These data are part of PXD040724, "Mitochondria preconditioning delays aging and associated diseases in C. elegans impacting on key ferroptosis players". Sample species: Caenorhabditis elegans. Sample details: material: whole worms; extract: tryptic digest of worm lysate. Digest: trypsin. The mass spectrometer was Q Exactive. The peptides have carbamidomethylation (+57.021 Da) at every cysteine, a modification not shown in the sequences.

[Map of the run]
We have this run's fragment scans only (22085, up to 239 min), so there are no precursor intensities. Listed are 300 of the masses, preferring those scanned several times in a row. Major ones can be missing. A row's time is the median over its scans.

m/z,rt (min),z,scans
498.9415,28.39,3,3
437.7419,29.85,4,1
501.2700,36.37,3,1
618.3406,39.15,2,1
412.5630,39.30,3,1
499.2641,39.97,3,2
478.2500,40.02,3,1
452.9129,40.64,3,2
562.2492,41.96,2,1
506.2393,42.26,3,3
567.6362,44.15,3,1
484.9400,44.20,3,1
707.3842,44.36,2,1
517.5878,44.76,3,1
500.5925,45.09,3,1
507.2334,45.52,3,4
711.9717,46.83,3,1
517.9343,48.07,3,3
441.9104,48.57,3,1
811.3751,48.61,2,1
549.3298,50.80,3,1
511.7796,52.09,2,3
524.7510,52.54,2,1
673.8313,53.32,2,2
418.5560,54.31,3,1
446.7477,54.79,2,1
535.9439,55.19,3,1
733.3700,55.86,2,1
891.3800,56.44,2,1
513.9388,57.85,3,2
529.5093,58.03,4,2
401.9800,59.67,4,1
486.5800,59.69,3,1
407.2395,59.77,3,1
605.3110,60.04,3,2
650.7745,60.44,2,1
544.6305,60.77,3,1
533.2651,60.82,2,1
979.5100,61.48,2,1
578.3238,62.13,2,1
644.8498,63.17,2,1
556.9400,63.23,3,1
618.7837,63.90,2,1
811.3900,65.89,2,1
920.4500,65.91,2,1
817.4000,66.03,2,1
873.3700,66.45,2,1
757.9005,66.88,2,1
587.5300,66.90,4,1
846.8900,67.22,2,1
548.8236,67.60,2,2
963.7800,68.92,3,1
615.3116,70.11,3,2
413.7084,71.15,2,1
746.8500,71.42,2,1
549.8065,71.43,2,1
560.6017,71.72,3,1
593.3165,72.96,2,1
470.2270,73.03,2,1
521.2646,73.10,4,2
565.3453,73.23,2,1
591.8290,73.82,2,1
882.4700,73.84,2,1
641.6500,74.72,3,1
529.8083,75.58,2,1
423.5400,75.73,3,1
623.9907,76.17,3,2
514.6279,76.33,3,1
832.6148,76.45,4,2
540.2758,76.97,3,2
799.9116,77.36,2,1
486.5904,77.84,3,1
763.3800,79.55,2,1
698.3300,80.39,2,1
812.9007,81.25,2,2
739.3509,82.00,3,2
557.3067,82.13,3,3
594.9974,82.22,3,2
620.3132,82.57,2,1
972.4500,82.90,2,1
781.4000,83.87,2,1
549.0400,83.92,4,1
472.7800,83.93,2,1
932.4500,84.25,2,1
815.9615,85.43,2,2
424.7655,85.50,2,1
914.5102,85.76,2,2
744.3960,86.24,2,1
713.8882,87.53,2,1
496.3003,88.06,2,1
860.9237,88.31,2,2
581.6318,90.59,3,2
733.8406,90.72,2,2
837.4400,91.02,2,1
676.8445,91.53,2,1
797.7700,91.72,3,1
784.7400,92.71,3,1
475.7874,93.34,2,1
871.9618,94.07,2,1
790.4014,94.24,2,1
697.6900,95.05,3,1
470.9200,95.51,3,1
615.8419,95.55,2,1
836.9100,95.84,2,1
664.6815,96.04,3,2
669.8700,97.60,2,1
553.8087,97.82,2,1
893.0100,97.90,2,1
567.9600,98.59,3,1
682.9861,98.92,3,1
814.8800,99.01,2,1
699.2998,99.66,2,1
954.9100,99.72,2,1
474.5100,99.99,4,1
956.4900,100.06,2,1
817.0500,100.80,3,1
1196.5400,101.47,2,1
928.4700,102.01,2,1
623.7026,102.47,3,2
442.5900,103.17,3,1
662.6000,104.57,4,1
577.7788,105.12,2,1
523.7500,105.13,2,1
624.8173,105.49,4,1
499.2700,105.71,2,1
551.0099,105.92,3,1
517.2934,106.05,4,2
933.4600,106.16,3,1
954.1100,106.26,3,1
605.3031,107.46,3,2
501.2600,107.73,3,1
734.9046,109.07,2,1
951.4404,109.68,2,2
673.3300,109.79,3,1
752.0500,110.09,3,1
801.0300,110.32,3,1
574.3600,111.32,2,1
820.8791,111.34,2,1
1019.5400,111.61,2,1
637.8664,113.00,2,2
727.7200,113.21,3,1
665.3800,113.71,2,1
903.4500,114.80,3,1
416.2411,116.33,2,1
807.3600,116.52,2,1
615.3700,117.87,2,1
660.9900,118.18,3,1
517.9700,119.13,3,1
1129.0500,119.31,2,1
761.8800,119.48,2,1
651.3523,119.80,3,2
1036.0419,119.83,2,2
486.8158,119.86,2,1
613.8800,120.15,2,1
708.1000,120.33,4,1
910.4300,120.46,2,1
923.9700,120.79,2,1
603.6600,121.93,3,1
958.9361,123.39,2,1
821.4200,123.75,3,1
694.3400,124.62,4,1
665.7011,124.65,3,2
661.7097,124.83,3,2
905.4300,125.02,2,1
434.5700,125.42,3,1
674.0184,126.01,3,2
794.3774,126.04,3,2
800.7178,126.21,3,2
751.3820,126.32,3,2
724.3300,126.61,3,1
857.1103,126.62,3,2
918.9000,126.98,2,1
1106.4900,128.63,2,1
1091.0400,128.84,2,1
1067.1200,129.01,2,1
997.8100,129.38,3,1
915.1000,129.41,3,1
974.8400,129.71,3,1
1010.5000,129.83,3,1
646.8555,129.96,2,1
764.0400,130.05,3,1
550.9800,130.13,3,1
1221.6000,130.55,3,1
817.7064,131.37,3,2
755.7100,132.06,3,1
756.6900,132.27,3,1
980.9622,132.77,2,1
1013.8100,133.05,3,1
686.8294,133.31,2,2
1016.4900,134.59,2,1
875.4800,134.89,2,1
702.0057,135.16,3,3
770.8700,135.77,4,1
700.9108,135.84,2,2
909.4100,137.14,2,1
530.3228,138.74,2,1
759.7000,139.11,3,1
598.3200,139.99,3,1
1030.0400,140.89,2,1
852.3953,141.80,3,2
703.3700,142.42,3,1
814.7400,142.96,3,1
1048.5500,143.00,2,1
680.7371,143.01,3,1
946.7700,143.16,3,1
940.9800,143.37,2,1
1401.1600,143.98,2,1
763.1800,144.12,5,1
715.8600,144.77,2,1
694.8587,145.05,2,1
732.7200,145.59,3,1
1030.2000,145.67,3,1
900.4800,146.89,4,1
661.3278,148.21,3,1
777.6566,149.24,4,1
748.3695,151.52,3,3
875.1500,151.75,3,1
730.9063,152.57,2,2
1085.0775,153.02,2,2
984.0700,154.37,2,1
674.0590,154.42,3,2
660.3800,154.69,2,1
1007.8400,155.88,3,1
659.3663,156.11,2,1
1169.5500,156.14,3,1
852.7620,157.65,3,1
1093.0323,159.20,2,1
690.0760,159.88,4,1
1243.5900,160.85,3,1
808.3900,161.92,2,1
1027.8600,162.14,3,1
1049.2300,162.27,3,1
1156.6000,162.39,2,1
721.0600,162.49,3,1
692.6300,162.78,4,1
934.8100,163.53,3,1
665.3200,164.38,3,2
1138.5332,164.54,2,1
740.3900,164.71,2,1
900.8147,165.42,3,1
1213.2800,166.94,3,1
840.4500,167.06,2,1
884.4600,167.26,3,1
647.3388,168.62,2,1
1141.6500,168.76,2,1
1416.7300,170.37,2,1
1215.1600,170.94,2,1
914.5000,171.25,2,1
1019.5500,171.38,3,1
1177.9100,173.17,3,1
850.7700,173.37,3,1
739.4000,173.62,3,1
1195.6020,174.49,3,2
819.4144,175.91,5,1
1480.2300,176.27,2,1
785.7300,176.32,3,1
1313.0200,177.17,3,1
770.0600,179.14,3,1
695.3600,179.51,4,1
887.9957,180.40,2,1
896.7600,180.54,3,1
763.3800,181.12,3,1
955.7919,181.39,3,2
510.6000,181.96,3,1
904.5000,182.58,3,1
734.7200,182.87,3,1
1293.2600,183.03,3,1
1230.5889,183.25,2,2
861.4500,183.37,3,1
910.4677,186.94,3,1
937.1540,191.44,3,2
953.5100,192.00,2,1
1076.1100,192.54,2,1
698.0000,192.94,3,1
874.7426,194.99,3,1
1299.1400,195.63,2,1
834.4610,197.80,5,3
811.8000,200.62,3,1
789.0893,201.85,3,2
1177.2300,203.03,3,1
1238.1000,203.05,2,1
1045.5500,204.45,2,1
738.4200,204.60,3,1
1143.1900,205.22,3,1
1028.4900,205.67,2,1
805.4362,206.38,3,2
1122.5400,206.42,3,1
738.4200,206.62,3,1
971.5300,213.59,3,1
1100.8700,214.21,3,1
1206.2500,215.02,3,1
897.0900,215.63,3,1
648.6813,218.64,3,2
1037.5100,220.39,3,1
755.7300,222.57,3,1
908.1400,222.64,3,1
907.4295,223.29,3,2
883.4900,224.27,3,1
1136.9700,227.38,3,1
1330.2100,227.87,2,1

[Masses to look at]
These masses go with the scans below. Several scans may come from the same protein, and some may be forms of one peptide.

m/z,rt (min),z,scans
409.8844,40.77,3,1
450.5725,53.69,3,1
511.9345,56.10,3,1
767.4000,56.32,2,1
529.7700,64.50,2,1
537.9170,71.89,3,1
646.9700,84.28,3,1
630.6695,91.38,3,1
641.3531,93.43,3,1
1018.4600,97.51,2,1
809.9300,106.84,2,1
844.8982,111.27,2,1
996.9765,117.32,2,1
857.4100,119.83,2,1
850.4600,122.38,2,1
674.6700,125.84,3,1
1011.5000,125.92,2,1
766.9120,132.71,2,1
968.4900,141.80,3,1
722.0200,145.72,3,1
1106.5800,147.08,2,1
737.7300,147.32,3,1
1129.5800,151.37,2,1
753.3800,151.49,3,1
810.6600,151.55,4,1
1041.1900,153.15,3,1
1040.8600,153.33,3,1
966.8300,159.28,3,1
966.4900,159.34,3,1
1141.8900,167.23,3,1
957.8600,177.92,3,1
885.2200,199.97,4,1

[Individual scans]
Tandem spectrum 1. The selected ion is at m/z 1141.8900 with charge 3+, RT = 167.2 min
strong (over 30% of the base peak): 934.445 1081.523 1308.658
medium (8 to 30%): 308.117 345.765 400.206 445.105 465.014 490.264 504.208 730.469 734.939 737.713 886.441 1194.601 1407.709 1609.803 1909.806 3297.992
Annotation: y5 (490.264); y9 (934.445); y10 (1081.523); y11 (1194.601); y12 (1308.658); y13 (1407.709); y15 (1609.803); b8 (886.441)
Candidate peptides:
1) MKDGNQIVYDGQSTLYTTVNLFSELDANGTK isolated at M+1 85%
Source protein: Argonaute protein wago-1 (wago-1, Q21770)

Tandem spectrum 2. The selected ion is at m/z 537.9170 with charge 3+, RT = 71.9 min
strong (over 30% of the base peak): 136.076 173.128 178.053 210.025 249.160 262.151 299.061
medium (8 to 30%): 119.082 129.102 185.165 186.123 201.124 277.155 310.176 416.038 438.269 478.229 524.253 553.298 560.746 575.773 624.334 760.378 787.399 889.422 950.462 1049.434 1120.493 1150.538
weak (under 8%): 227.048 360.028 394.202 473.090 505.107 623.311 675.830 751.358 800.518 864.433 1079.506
Annotation: y2 (310.176); y3 (438.269); y4 (553.298); y4^2+ (277.155); y5 (624.334); y6 (787.399); y6^2+ (394.202); y7 (950.462); y8 (1079.506); y9 (1150.538); y9^2+ (575.773); y11^2+ (675.830); y1-18 (129.102); y10-18^2+ (623.311); internal YADK (478.229); immonium Y (136.076)
Candidate peptides:
1) TCSIAEYYADKYK 99%
Source protein: Argonaute protein wago-1 (wago-1, Q21770)

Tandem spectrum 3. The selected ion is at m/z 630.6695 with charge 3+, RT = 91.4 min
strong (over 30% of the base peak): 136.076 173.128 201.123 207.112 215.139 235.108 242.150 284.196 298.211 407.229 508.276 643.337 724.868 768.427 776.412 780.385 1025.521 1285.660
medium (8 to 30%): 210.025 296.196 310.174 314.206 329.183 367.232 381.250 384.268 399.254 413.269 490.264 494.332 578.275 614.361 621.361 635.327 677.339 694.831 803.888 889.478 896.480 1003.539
Annotation: y4 (578.275); y5 (677.339); y6 (776.412); y7 (889.478); y8 (1003.539); y11 (1285.660); y11^2+ (643.337); y12^2+ (724.868); b2 (201.123); b3 (314.206); y13-17^2+ (780.385); b3-18 (296.196); a2 (173.128); internal LQ (242.150); internal SLQ (329.183); immonium Y (136.076)
Candidate peptides:
1) ISLQYPNANLVVCKDR 99%
Source protein: Argonaute protein wago-1 (wago-1, Q21770)

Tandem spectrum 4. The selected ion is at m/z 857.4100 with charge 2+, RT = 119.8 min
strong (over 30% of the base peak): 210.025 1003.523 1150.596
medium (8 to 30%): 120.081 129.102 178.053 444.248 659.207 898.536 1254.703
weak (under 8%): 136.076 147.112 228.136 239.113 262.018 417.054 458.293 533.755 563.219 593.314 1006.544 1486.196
Annotation: y5 (593.314); y9 (1003.523); y10 (1150.596); b5 (563.219); y4-18 (444.248); immonium F (120.081); immonium Y (136.076)
Candidate peptides:
1) GNNNYFPAELMTVSR isolated at M+1 60%
Source protein: Argonaute protein wago-1 (wago-1, Q21770), if the peptide is right

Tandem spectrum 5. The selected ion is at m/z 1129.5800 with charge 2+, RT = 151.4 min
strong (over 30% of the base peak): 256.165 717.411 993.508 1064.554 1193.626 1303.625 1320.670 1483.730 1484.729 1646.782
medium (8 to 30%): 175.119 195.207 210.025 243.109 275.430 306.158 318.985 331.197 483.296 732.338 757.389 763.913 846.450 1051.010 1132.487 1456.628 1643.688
Annotation: y1 (175.119); y2 (306.158); y6 (717.411); y7 (846.450); y8 (993.508); y9 (1064.554); y11 (1320.670); y12 (1483.730); y13 (1646.782); b3 (256.165); b5 (483.296); b7-17 (757.389); internal NQ (243.109); y12 13C (1484.729)
Candidate peptides:
1) AALLNQYYQQAFEGQLIMR isolated at M+1 98%
Source protein: glutamate--tRNA ligase (ears-1, Q23315)

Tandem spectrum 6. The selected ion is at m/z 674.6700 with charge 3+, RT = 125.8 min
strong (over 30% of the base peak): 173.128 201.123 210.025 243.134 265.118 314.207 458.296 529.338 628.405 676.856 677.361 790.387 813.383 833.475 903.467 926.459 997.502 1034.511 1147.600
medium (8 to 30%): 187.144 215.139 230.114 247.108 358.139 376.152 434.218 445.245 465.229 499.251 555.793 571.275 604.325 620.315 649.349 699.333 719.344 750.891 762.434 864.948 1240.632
Annotation: y3 (434.218); y4 (571.275); y5 (699.333); y6 (813.383); y7 (926.459); y8 (997.502); y8^2+ (499.251); y9^2+ (555.793); y10^2+ (620.315); y11^2+ (676.856); y14^2+ (864.948); b3-18 (376.152); a2 (265.118); y11^2+ 13C (677.361)
Candidate peptides:
1) EYTQFLELALNQHCVR isolated at M+1 99%
Source protein: Argonaute protein wago-1 (wago-1, Q21770)

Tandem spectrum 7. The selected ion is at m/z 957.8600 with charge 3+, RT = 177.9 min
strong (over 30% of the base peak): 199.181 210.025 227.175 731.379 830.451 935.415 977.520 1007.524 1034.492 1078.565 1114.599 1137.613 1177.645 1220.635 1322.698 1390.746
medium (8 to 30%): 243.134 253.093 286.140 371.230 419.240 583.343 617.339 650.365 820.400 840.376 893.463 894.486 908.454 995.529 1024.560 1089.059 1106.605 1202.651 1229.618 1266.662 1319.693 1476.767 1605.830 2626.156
Annotation: y5 (617.339); y6 (731.379); y7 (830.451); y8 (977.520); y9 (1078.565); y10 (1177.645); y13 (1476.767); y14 (1605.830); y21^2+ (1137.613); y24^2+ (1322.698); b2 (227.175); b10 (1024.560); b22^2+ (1220.635); b10-17 (1007.524); a2 (199.181); internal LE (243.134); internal VDA (286.140); internal LKE (371.230)
Candidate peptides:
1) LLLEQVDAAALKEGEIVTFVNWGNIK isolated at M+1 90%
Source protein: glutamate--tRNA ligase (ears-1, Q23315)

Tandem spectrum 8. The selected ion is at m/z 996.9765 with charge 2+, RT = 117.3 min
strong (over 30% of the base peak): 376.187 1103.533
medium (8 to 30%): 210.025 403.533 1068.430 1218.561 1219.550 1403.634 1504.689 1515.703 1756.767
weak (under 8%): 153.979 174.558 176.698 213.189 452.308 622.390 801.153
Annotation: y10 (1103.533); y11 (1218.561); y13 (1403.634); y14 (1504.689); b3 (376.187)
Candidate peptides:
1) LFDITGQDPSNGLNNMTR 90%
Source protein: Argonaute protein wago-1 (wago-1, Q21770)

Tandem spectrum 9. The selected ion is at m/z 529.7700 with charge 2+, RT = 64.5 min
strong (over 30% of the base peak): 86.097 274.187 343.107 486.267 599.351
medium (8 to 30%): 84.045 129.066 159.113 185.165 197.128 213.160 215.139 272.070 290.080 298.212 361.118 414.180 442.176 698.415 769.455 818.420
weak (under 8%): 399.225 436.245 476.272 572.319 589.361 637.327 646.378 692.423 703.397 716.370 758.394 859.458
Annotation: y2 (274.187); y4 (486.267); y5 (599.351); y6 (698.415); y7 (769.455); b2 (290.080); b3 (361.118); b2-18 (272.070); b3-18 (343.107); b4-18 (442.176); internal VL-28 (185.165); internal VL (213.160); immonium E-18 (84.045); immonium L/I (86.097)
Candidate peptides:
1) ECAVLPDVR 99%
Source protein: Argonaute protein wago-1 (wago-1, Q21770)

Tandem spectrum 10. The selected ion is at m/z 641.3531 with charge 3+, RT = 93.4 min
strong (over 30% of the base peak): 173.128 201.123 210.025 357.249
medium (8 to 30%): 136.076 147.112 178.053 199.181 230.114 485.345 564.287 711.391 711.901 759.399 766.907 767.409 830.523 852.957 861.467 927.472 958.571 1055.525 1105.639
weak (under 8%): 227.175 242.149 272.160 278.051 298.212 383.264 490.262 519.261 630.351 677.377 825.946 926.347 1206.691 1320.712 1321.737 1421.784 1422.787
Annotation: y1 (147.112); y3 (357.249); y4 (485.345); y7 (830.523); y8 (958.571); y9 (1105.639); y10 (1206.691); y11 (1320.712); y12 (1421.784); y12^2+ (711.391); y14^2+ (825.946); y15^2+ (861.467); b2 (201.123); b3 (272.160); y13-17^2+ (766.907); y15-17^2+ (852.957); a2 (173.128); internal TQ (230.114); y13-17^2+ 13C (767.409); y12 13C (1422.787)
Candidate peptides:
1) SIATQTNTFQTMIKPIK 99%
Source protein: DUF19 domain-containing protein (C39E9.8, Q7JLS6)
Another precursor seems to contribute: ILQSYLFNQR [z=2] - b2 (227.175); y4 (564.287); y5 (677.377); y7 (927.472); y8 (1055.525)

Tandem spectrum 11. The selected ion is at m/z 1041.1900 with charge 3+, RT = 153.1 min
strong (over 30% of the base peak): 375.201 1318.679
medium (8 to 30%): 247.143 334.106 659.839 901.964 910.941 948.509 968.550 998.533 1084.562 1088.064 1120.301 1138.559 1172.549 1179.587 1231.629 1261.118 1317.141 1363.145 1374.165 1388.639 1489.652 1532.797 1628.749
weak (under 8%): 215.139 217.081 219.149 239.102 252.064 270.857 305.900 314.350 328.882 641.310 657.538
Annotation: y8 (948.509); y11 (1318.679); y11^2+ (659.839); y13 (1532.797); y19^2+ (1088.064); y22^2+ (1231.629); y24^2+ (1317.141); b2 (247.143); b3 (375.201); b17^2+ (901.964); a2 (219.149); internal TL (215.139); internal DT (217.081)
Candidate peptides:
1) VFQINGADTGNDDLKTLPCISLEIYAPR isolated at M+1 60%
2) VFQIN(deam)GADTGNDDLKTLPCISLEIYAPR 30%
Source protein: Argonaute protein wago-1 (wago-1, Q21770)

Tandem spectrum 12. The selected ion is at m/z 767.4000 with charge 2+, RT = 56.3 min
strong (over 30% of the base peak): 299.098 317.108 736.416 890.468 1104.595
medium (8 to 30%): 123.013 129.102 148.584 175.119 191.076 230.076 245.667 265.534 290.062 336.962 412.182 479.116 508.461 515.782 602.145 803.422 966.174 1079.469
Annotation: y1 (175.119); y8 (890.468); y10 (1104.595); b2 (230.076); b3 (317.108); b3-18 (299.098); b4-18 (412.182)
Candidate peptides:
1) DNSITLSSENLGKR 90%
Source protein: Argonaute protein wago-1 (wago-1, Q21770)

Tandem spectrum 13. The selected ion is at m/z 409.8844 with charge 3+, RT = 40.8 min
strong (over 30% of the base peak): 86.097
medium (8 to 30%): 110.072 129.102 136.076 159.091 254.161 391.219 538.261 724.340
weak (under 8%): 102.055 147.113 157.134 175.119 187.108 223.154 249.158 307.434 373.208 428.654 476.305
Annotation: y1 (175.119); y4 (538.261); y5 (724.340); b2 (254.161); b3 (391.219); b3-18 (373.208); b3-18^2+ (187.108); immonium L/I (86.097); immonium E (102.055); immonium H (110.072); immonium Y (136.076); immonium W (159.091)
Candidate peptides:
1) RPHIWEYAR 99%
Source protein: glutamate--tRNA ligase (ears-1, Q23315)

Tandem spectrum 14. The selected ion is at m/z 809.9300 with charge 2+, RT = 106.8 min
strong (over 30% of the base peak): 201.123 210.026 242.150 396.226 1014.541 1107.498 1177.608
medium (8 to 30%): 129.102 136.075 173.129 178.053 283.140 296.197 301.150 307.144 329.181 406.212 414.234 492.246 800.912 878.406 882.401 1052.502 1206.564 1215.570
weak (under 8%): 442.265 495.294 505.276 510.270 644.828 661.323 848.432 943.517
Relative to scan 3, the neutral mass is about 271.14 Da lighter. The peaks in common include that scan's b2. Moved by the same mass: scan 3's y6 to 505.276 (y4 here), y11 to 1014.541 (y9 here).
Annotation: y2 (307.144); y3 (406.212); y4 (505.276); y9 (1014.541); y10 (1177.608); b2 (201.123); b4 (442.265); y1-18 (129.102); y11-17^2+ (644.828); b3-18 (296.197); a2 (173.129); internal PNA (283.140); internal SLQ (329.181); internal SLQY (492.246); internal PNANL (510.270); immonium Y (136.075)
Candidate peptides:
1) ISLQYPNANLVVCK 90%
Source protein: Argonaute protein wago-1 (wago-1, Q21770)

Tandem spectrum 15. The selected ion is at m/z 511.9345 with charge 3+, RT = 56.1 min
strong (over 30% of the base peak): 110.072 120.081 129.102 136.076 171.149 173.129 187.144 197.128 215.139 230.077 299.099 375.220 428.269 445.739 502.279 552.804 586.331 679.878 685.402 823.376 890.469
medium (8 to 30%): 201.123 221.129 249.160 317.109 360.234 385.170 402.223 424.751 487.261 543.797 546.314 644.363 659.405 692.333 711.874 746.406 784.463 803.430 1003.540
Same neutral mass as scan 12, in a different charge state and at about the same time. Recurring here: that scan's b2, b3 and y8.
Annotation: y3 (360.234); y7 (803.430); y7^2+ (402.223); y8 (890.469); y8^2+ (445.739); y9 (1003.540); y9^2+ (502.279); y10^2+ (552.804); b2 (230.077); b3 (317.109); y10-18^2+ (543.797); b3-18 (299.099)
Candidate peptides:
1) DNSITLSSENLGKR 99%
Source protein: Argonaute protein wago-1 (wago-1, Q21770)

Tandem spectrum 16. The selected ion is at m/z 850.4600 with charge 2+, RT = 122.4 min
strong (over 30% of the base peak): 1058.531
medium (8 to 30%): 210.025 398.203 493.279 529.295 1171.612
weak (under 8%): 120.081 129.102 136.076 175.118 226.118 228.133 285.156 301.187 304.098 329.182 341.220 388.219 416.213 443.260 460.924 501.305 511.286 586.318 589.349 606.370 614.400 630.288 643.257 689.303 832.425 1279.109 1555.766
Annotation: y1 (175.118); y5 (589.349); y8 (832.425); y10 (1058.531); y11 (1171.612); y11^2+ (586.318); b5 (416.213); b6 (529.295); b5-18 (398.203); b6-18 (511.286); a5 (388.219); a6 (501.305); internal GGI (228.133); internal TGGI (329.182); internal GGII (341.220)
Candidate peptides:
1) ISTGGIIPEGADAVIMR 90%
Source protein: MoaB/Mog domain-containing protein (moc-1, G5EGH2)

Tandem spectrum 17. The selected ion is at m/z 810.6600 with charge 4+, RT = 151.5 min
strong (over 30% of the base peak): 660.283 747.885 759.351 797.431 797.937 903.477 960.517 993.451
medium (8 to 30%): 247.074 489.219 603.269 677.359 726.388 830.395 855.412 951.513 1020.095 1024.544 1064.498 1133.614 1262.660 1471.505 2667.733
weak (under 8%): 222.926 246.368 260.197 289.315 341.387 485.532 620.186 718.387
Annotation: y4 (489.219); y5 (603.269); y6 (660.283); y7 (759.351); y8 (830.395); y9 (993.451); y10 (1064.498); b13^2+ (747.885); b14^2+ (797.431); b16^2+ (903.477); b17-17^2+ (951.513); b14^2+ 13C (797.937)
Candidate peptides:
1) WRAPPGWFVKPATVPDLWAAYAVGNPGCR 90%
Source protein: Argonaute protein wago-1 (wago-1, Q21770)

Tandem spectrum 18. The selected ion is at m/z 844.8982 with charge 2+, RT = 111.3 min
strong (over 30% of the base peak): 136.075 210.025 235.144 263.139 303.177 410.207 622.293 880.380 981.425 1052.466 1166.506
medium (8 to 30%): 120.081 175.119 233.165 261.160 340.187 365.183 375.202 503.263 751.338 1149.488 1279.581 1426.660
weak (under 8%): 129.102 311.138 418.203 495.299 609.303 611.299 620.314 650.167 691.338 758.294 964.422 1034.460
Annotation: y1 (175.119); y2 (303.177); y3 (418.203); y5 (622.293); y6 (751.338); y7 (880.380); y8 (981.425); y9 (1052.466); y10 (1166.506); y11 (1279.581); y12 (1426.660); b2 (263.139); b3 (410.207); y9-18 (1034.460); y10-17 (1149.488); b6-17 (691.338); a2 (235.144); internal FL-28 (233.165); internal FL (261.160); internal YF (311.138); internal FLN (375.202); immonium F (120.081); immonium Y (136.075)
Candidate peptides:
1) VYFLNATEEGFDQR 99%
Source protein: Argonaute protein wago-1 (wago-1, Q21770)

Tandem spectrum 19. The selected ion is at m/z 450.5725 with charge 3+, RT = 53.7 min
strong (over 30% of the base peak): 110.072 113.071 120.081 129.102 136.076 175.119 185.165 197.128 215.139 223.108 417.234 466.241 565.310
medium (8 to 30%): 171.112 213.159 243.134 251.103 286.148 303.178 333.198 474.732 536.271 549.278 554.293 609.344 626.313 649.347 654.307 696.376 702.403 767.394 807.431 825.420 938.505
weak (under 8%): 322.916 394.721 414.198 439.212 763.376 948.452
Annotation: y1 (175.119); y2 (303.178); y3 (466.241); y4 (565.310); y6 (807.431); y9^2+ (554.293); b2 (243.134); y2-17 (286.148); b6-18 (654.307); b7-18 (767.394); a2 (215.139); immonium Y (136.076)
Candidate peptides:
1) ELDGKELVYQR 99%
Source protein: Argonaute protein wago-1 (wago-1, Q21770)

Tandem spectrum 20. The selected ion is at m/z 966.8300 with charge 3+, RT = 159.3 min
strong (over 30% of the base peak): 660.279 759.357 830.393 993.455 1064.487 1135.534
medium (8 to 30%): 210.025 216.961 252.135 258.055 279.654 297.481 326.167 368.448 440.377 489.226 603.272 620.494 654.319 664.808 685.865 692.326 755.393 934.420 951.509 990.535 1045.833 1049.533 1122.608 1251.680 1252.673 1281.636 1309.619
Annotation: y4 (489.226); y5 (603.272); y6 (660.279); y7 (759.357); y8 (830.393); y9 (993.455); y10 (1064.487); y11 (1135.534); b7 (755.393); b12 (1251.680); internal PPG (252.135); b12 13C (1252.673)
Candidate peptides:
1) APPGWFVKPATVPDLWAAYAVGNPGCR isolated at M+1 90%
Source protein: Argonaute protein wago-1 (wago-1, Q21770)

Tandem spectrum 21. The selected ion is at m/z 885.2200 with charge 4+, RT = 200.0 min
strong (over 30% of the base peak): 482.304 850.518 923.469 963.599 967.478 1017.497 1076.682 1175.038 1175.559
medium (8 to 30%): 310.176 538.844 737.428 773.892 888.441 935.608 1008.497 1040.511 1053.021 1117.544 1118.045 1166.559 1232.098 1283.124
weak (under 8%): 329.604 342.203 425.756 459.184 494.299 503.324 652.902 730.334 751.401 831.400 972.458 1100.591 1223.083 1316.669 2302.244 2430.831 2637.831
Annotation: y2 (310.176); y4 (494.299); y6 (751.401); y9 (1100.591); y11 (1316.669); y13^2+ (773.892); y14^2+ (831.400); y16^2+ (923.469); y18^2+ (1017.497); y19^2+ (1053.021); y20^2+ (1117.544); y21^2+ (1175.038); b7 (737.428); b8 (850.518); b8^2+ (425.756); b9 (963.599); b9^2+ (482.304); b10 (1076.682); b10^2+ (538.844); b12^2+ (652.902); y18-18^2+ (1008.497); y21-17^2+ (1166.559); y22-17^2+ (1223.083); a9 (935.608); internal LLD (342.203); y20^2+ 13C (1118.045)
Candidate peptides:
1) ALVREPAILLLDEATSALDTESEHLVQEAIYK 99%
Source protein: ABC-type antigen peptide transporter (haf-4, Q9TZD9)

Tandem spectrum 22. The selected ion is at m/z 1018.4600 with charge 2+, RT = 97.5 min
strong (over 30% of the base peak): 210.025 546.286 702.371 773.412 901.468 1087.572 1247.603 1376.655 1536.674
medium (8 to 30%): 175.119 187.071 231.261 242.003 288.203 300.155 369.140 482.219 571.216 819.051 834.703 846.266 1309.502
Annotation: y1 (175.119); y2 (288.203); y4 (546.286); y6 (702.371); y7 (773.412); y8 (901.468); y10 (1087.572); y11 (1247.603); y12 (1376.655); y13 (1536.674); b4-18 (369.140); b5-18 (482.219); internal GE (187.071); internal GEL (300.155)
Candidate peptides:
1) EAGELCECSVQAGVEELR 99%
Source protein: DUF19 domain-containing protein (C39E9.8, Q7JLS6)

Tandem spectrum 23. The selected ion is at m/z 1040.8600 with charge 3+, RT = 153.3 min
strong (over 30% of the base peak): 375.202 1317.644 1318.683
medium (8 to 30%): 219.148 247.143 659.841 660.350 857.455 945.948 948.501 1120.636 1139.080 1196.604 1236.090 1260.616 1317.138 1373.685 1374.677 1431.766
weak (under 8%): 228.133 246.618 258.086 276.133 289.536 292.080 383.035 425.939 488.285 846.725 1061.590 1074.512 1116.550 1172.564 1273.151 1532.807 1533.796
Annotation: y8 (948.501); y9 (1061.590); y11 (1318.683); y11^2+ (659.841); y12 (1431.766); y13 (1532.807); y24^2+ (1317.138); y25^2+ (1373.685); b2 (247.143); b3 (375.202); b4 (488.285); a2 (219.148); internal IN (228.133); internal FQ (276.133); y24^2+ 13C (1317.644)
Candidate peptides:
1) VFQINGADTGNDDLKTLPCISLEIYAPR 90%
Source protein: Argonaute protein wago-1 (wago-1, Q21770)

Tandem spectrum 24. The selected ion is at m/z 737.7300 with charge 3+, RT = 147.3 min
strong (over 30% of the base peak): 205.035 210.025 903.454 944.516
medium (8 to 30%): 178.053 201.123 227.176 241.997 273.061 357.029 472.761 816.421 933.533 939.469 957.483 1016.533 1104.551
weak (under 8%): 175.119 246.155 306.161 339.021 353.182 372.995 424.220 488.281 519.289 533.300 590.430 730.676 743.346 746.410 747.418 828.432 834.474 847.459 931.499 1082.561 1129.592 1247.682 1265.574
Annotation: y1 (175.119); y2 (246.155); y4 (488.281); y7 (816.421); y8 (903.454); y9 (1016.533); b3-17 (353.182); b4-17 (424.220)
Candidate peptides:
1) QQLALNLDGELLSNDVEIAR 90%
Source protein: glutamate--tRNA ligase (ears-1, Q23315)
Another precursor seems to contribute: DDRLGWLTFCPTNLGSTVR [z=3] - y5 (519.289); b6 (743.346); y7 (746.410); y8 (847.459); y9 (944.516); b8 (957.483); b9 (1104.551)

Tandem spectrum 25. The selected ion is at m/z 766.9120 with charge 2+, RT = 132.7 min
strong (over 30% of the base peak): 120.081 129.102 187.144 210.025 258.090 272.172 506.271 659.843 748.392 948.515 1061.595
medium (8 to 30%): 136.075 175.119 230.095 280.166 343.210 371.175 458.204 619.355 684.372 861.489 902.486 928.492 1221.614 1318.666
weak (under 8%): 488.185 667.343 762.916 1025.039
Compared with scan 23, this peptide measures about 1587.75 Da lighter. Recurring here: that scan's y8, y9, y11 and y11^2+.
Annotation: y1 (175.119); y2 (272.172); y3 (343.210); y4 (506.271); y5 (619.355); y6 (748.392); y7 (861.489); y8 (948.515); y9 (1061.595); y10 (1221.614); y11 (1318.666); y11^2+ (659.843); a2 (187.144); internal PC-28 (230.095); internal PC (258.090); internal LPC (371.175); internal PCIS (458.204); immonium Y (136.075)
Candidate peptides:
1) TLPCISLEIYAPR 99%
Source protein: Argonaute protein wago-1 (wago-1, Q21770)

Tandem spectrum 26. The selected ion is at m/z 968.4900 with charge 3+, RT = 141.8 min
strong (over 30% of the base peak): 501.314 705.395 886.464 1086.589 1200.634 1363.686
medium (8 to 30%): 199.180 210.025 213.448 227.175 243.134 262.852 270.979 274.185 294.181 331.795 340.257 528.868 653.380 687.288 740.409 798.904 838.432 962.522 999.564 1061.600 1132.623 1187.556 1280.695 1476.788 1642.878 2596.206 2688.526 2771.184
Annotation: y2 (274.185); y5 (501.314); y8 (886.464); y9 (999.564); y10 (1086.589); y11 (1200.634); y12 (1363.686); y13 (1476.788); y7-17 (740.409); internal IE (243.134)
Candidate peptides:
1) GAPVSAAASSGGSDALQLYNSIEQQGGIVR 90%
Source protein: glutamate--tRNA ligase (ears-1, Q23315)
Another precursor seems to contribute: LILEGMFAVSGIPAKDFK [z=2] - b2 (227.175); y2 (294.181); b3 (340.257); y6 (705.395); y10 (1061.600); b16 (1642.878)

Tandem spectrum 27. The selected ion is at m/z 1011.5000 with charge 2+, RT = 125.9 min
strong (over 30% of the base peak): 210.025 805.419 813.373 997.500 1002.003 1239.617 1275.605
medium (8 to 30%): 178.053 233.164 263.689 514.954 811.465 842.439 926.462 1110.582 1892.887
Annotation: y6 (813.373); y7 (926.462); y8 (997.500); y9 (1110.582); y10 (1239.617); y13-18^2+ (805.419); parent-18^2+ (1002.003)
Candidate peptides:
1) EYTQFLELALNQHCVR isolated at M+1 85%
Source protein: Argonaute protein wago-1 (wago-1, Q21770)

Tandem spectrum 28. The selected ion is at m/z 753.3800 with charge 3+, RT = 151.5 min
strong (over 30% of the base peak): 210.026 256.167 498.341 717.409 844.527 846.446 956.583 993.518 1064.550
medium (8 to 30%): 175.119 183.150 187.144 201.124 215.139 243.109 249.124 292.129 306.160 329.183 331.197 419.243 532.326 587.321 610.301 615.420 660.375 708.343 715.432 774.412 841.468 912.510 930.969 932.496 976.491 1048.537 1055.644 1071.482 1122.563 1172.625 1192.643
Annotation: y1 (175.119); y2 (306.160); y3 (419.243); y4 (532.326); y5 (660.375); y6 (717.409); y7 (846.446); y8 (993.518); y9 (1064.550); b3 (256.167); b7 (774.412); y8-17 (976.491); internal NQ (243.109); internal QY (292.129)
Candidate peptides:
1) AALLNQYYQ(deam)QAFEGQLIMR 35%
2) AALLNQYYQQAFEGQLIMR isolated at M+1 25%
3) AALLNQYYQQ(deam)AFEGQLIMR 20%
4) AALLN(deam)QYYQQAFEGQLIMR 5%
Source protein: glutamate--tRNA ligase (ears-1, Q23315)

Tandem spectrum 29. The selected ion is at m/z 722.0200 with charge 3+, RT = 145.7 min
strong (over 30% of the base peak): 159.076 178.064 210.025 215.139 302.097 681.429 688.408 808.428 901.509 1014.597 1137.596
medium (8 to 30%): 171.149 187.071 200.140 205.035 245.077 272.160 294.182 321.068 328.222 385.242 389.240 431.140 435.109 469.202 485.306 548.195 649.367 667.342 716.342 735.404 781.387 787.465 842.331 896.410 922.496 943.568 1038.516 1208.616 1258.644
Annotation: y2 (294.182); y5 (667.342); y6 (781.387); y8 (1038.516); y9 (1137.596); y10 (1208.616); y13^2+ (808.428); b2 (321.068); b3 (435.109); b4 (548.195); b6 (842.331)
Candidate peptides:
1) CCNIFFLAVEKNPEFFK isolated at M+1 99%
Source protein: Argonaute protein wago-1 (wago-1, Q21770)

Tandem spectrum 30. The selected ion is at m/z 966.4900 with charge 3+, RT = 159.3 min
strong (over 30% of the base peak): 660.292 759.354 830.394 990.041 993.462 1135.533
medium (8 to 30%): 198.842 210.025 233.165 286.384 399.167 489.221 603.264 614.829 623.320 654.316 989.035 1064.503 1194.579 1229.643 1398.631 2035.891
Against scan 17, the neutral mass is about 342.16 Da lighter. Recurring here: scan 17's y4, y5, y6, y7, y8, y9 and y10.
Annotation: y4 (489.221); y5 (603.264); y6 (660.292); y7 (759.354); y8 (830.394); y9 (993.462); y10 (1064.503); y11 (1135.533)
Candidate peptides:
1) APPGWFVKPATVPDLWAAYAVGNPGCR 90%
Source protein: Argonaute protein wago-1 (wago-1, Q21770)

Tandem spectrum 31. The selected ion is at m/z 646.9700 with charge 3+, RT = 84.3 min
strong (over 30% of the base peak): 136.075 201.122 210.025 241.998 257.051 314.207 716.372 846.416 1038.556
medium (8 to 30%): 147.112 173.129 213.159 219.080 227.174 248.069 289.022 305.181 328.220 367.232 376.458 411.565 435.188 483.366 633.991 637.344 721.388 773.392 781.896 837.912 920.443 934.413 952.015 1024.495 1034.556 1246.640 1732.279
Annotation: y1 (147.112); y6 (721.388); y9 (1038.556); y11 (1246.640); y13^2+ (716.372); y14^2+ (781.896); y15^2+ (846.416); b2 (248.069); y14-17^2+ (773.392); y15-17^2+ (837.912)
Candidate peptides:
1) SCEMANAHGFIMQTTLK 90%
Source protein: ABC-type antigen peptide transporter (haf-4, Q9TZD9)

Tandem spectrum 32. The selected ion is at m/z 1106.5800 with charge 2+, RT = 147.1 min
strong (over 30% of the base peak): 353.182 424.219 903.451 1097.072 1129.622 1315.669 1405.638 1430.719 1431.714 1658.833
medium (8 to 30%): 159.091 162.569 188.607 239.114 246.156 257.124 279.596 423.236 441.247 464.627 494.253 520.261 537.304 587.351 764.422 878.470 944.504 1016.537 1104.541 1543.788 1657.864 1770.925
Annotation: y2 (246.156); y5 (587.351); y8 (903.451); y9 (1016.537); y10 (1129.622); y13 (1430.719); y14 (1543.788); y16 (1770.925); b2 (257.124); b4 (441.247); b2-18 (239.114); b3-17 (353.182); b4-18 (423.236); b4-17 (424.219); b5-17 (537.304); b7-17 (764.422); b8-18 (878.470); parent-18^2+ (1097.072); y13 13C (1431.714)
Candidate peptides:
1) QQLALNLDGELLSNDVEIAR isolated at M+1 95%
Source protein: glutamate--tRNA ligase (ears-1, Q23315)

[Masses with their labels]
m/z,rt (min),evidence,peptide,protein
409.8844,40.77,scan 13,RPHIWEYAR,ears-1
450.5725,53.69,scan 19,ELDGKELVYQR,wago-1
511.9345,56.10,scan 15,DNSITLSSENLGKR,wago-1
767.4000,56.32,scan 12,DNSITLSSENLGKR,wago-1
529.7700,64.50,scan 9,ECAVLPDVR,wago-1
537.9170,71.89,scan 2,TCSIAEYYADKYK,wago-1
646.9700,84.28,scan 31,SCEMANAHGFIMQTTLK,haf-4
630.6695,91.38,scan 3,ISLQYPNANLVVCKDR,wago-1
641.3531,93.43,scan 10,SIATQTNTFQTMIKPIK,C39E9.8
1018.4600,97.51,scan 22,EAGELCECSVQAGVEELR,C39E9.8
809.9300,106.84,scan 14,ISLQYPNANLVVCK,wago-1
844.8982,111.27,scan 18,VYFLNATEEGFDQR,wago-1
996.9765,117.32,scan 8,LFDITGQDPSNGLNNMTR,wago-1
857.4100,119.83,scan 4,GNNNYFPAELMTVSR isolated at M+1 (uncertain),"wago-1, if the peptide is right"
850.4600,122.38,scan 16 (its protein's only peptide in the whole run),ISTGGIIPEGADAVIMR,moc-1 (rests on one peptide)
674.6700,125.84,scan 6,EYTQFLELALNQHCVR isolated at M+1,wago-1
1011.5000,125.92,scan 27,EYTQFLELALNQHCVR isolated at M+1,wago-1
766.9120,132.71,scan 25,TLPCISLEIYAPR,wago-1
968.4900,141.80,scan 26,GAPVSAAASSGGSDALQLYNSIEQQGGIVR,ears-1
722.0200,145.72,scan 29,CCNIFFLAVEKNPEFFK isolated at M+1,wago-1
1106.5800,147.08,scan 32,QQLALNLDGELLSNDVEIAR isolated at M+1,ears-1
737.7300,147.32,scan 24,QQLALNLDGELLSNDVEIAR,ears-1
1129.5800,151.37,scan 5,AALLNQYYQQAFEGQLIMR isolated at M+1,ears-1
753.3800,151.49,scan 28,AALLNQYYQ(deam)QAFEGQLIMR (uncertain),ears-1
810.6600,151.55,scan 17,WRAPPGWFVKPATVPDLWAAYAVGNPGCR,wago-1
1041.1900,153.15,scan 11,VFQINGADTGNDDLKTLPCISLEIYAPR isolated at M+1 (uncertain),wago-1
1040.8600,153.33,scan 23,VFQINGADTGNDDLKTLPCISLEIYAPR,wago-1
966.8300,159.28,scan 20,APPGWFVKPATVPDLWAAYAVGNPGCR isolated at M+1,wago-1
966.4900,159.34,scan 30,APPGWFVKPATVPDLWAAYAVGNPGCR,wago-1
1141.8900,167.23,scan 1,MKDGNQIVYDGQSTLYTTVNLFSELDANGTK isolated at M+1,wago-1
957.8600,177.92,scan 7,LLLEQVDAAALKEGEIVTFVNWGNIK isolated at M+1,ears-1
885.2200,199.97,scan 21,ALVREPAILLLDEATSALDTESEHLVQEAIYK,haf-4

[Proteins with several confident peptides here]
- Scans 1, 2, 3, 6, 8, 9, 11, 12, 14, 15, 17, 18, 19, 20, 23, 25, 27, 29 and 30: 15 peptides of Argonaute protein wago-1 (wago-1, Q21770). These scans cover residues 129-176, 179-220, 232-247, 260-273, 327-344, 389-417, 452-460, 498-508 and 517-545 of its 945 residues. Scan 4 may belong here too.
- Scans 5, 7, 13, 24, 26, 28 and 32: 5 peptides of glutamate--tRNA ligase (ears-1, Q23315). These scans cover residues 41-60, 213-231, 413-421, 548-573 and 716-745 of its 1149 residues.
- Scans 10 and 22: 2 peptides of DUF19 domain-containing protein (C39E9.8, Q7JLS6). These scans cover residues 136-152 and 209-226 of its 246 residues.
- Scans 21 and 31: 2 peptides of ABC-type antigen peptide transporter (haf-4, Q9TZD9). These scans cover residues 608-624 and 649-680 of its 787 residues.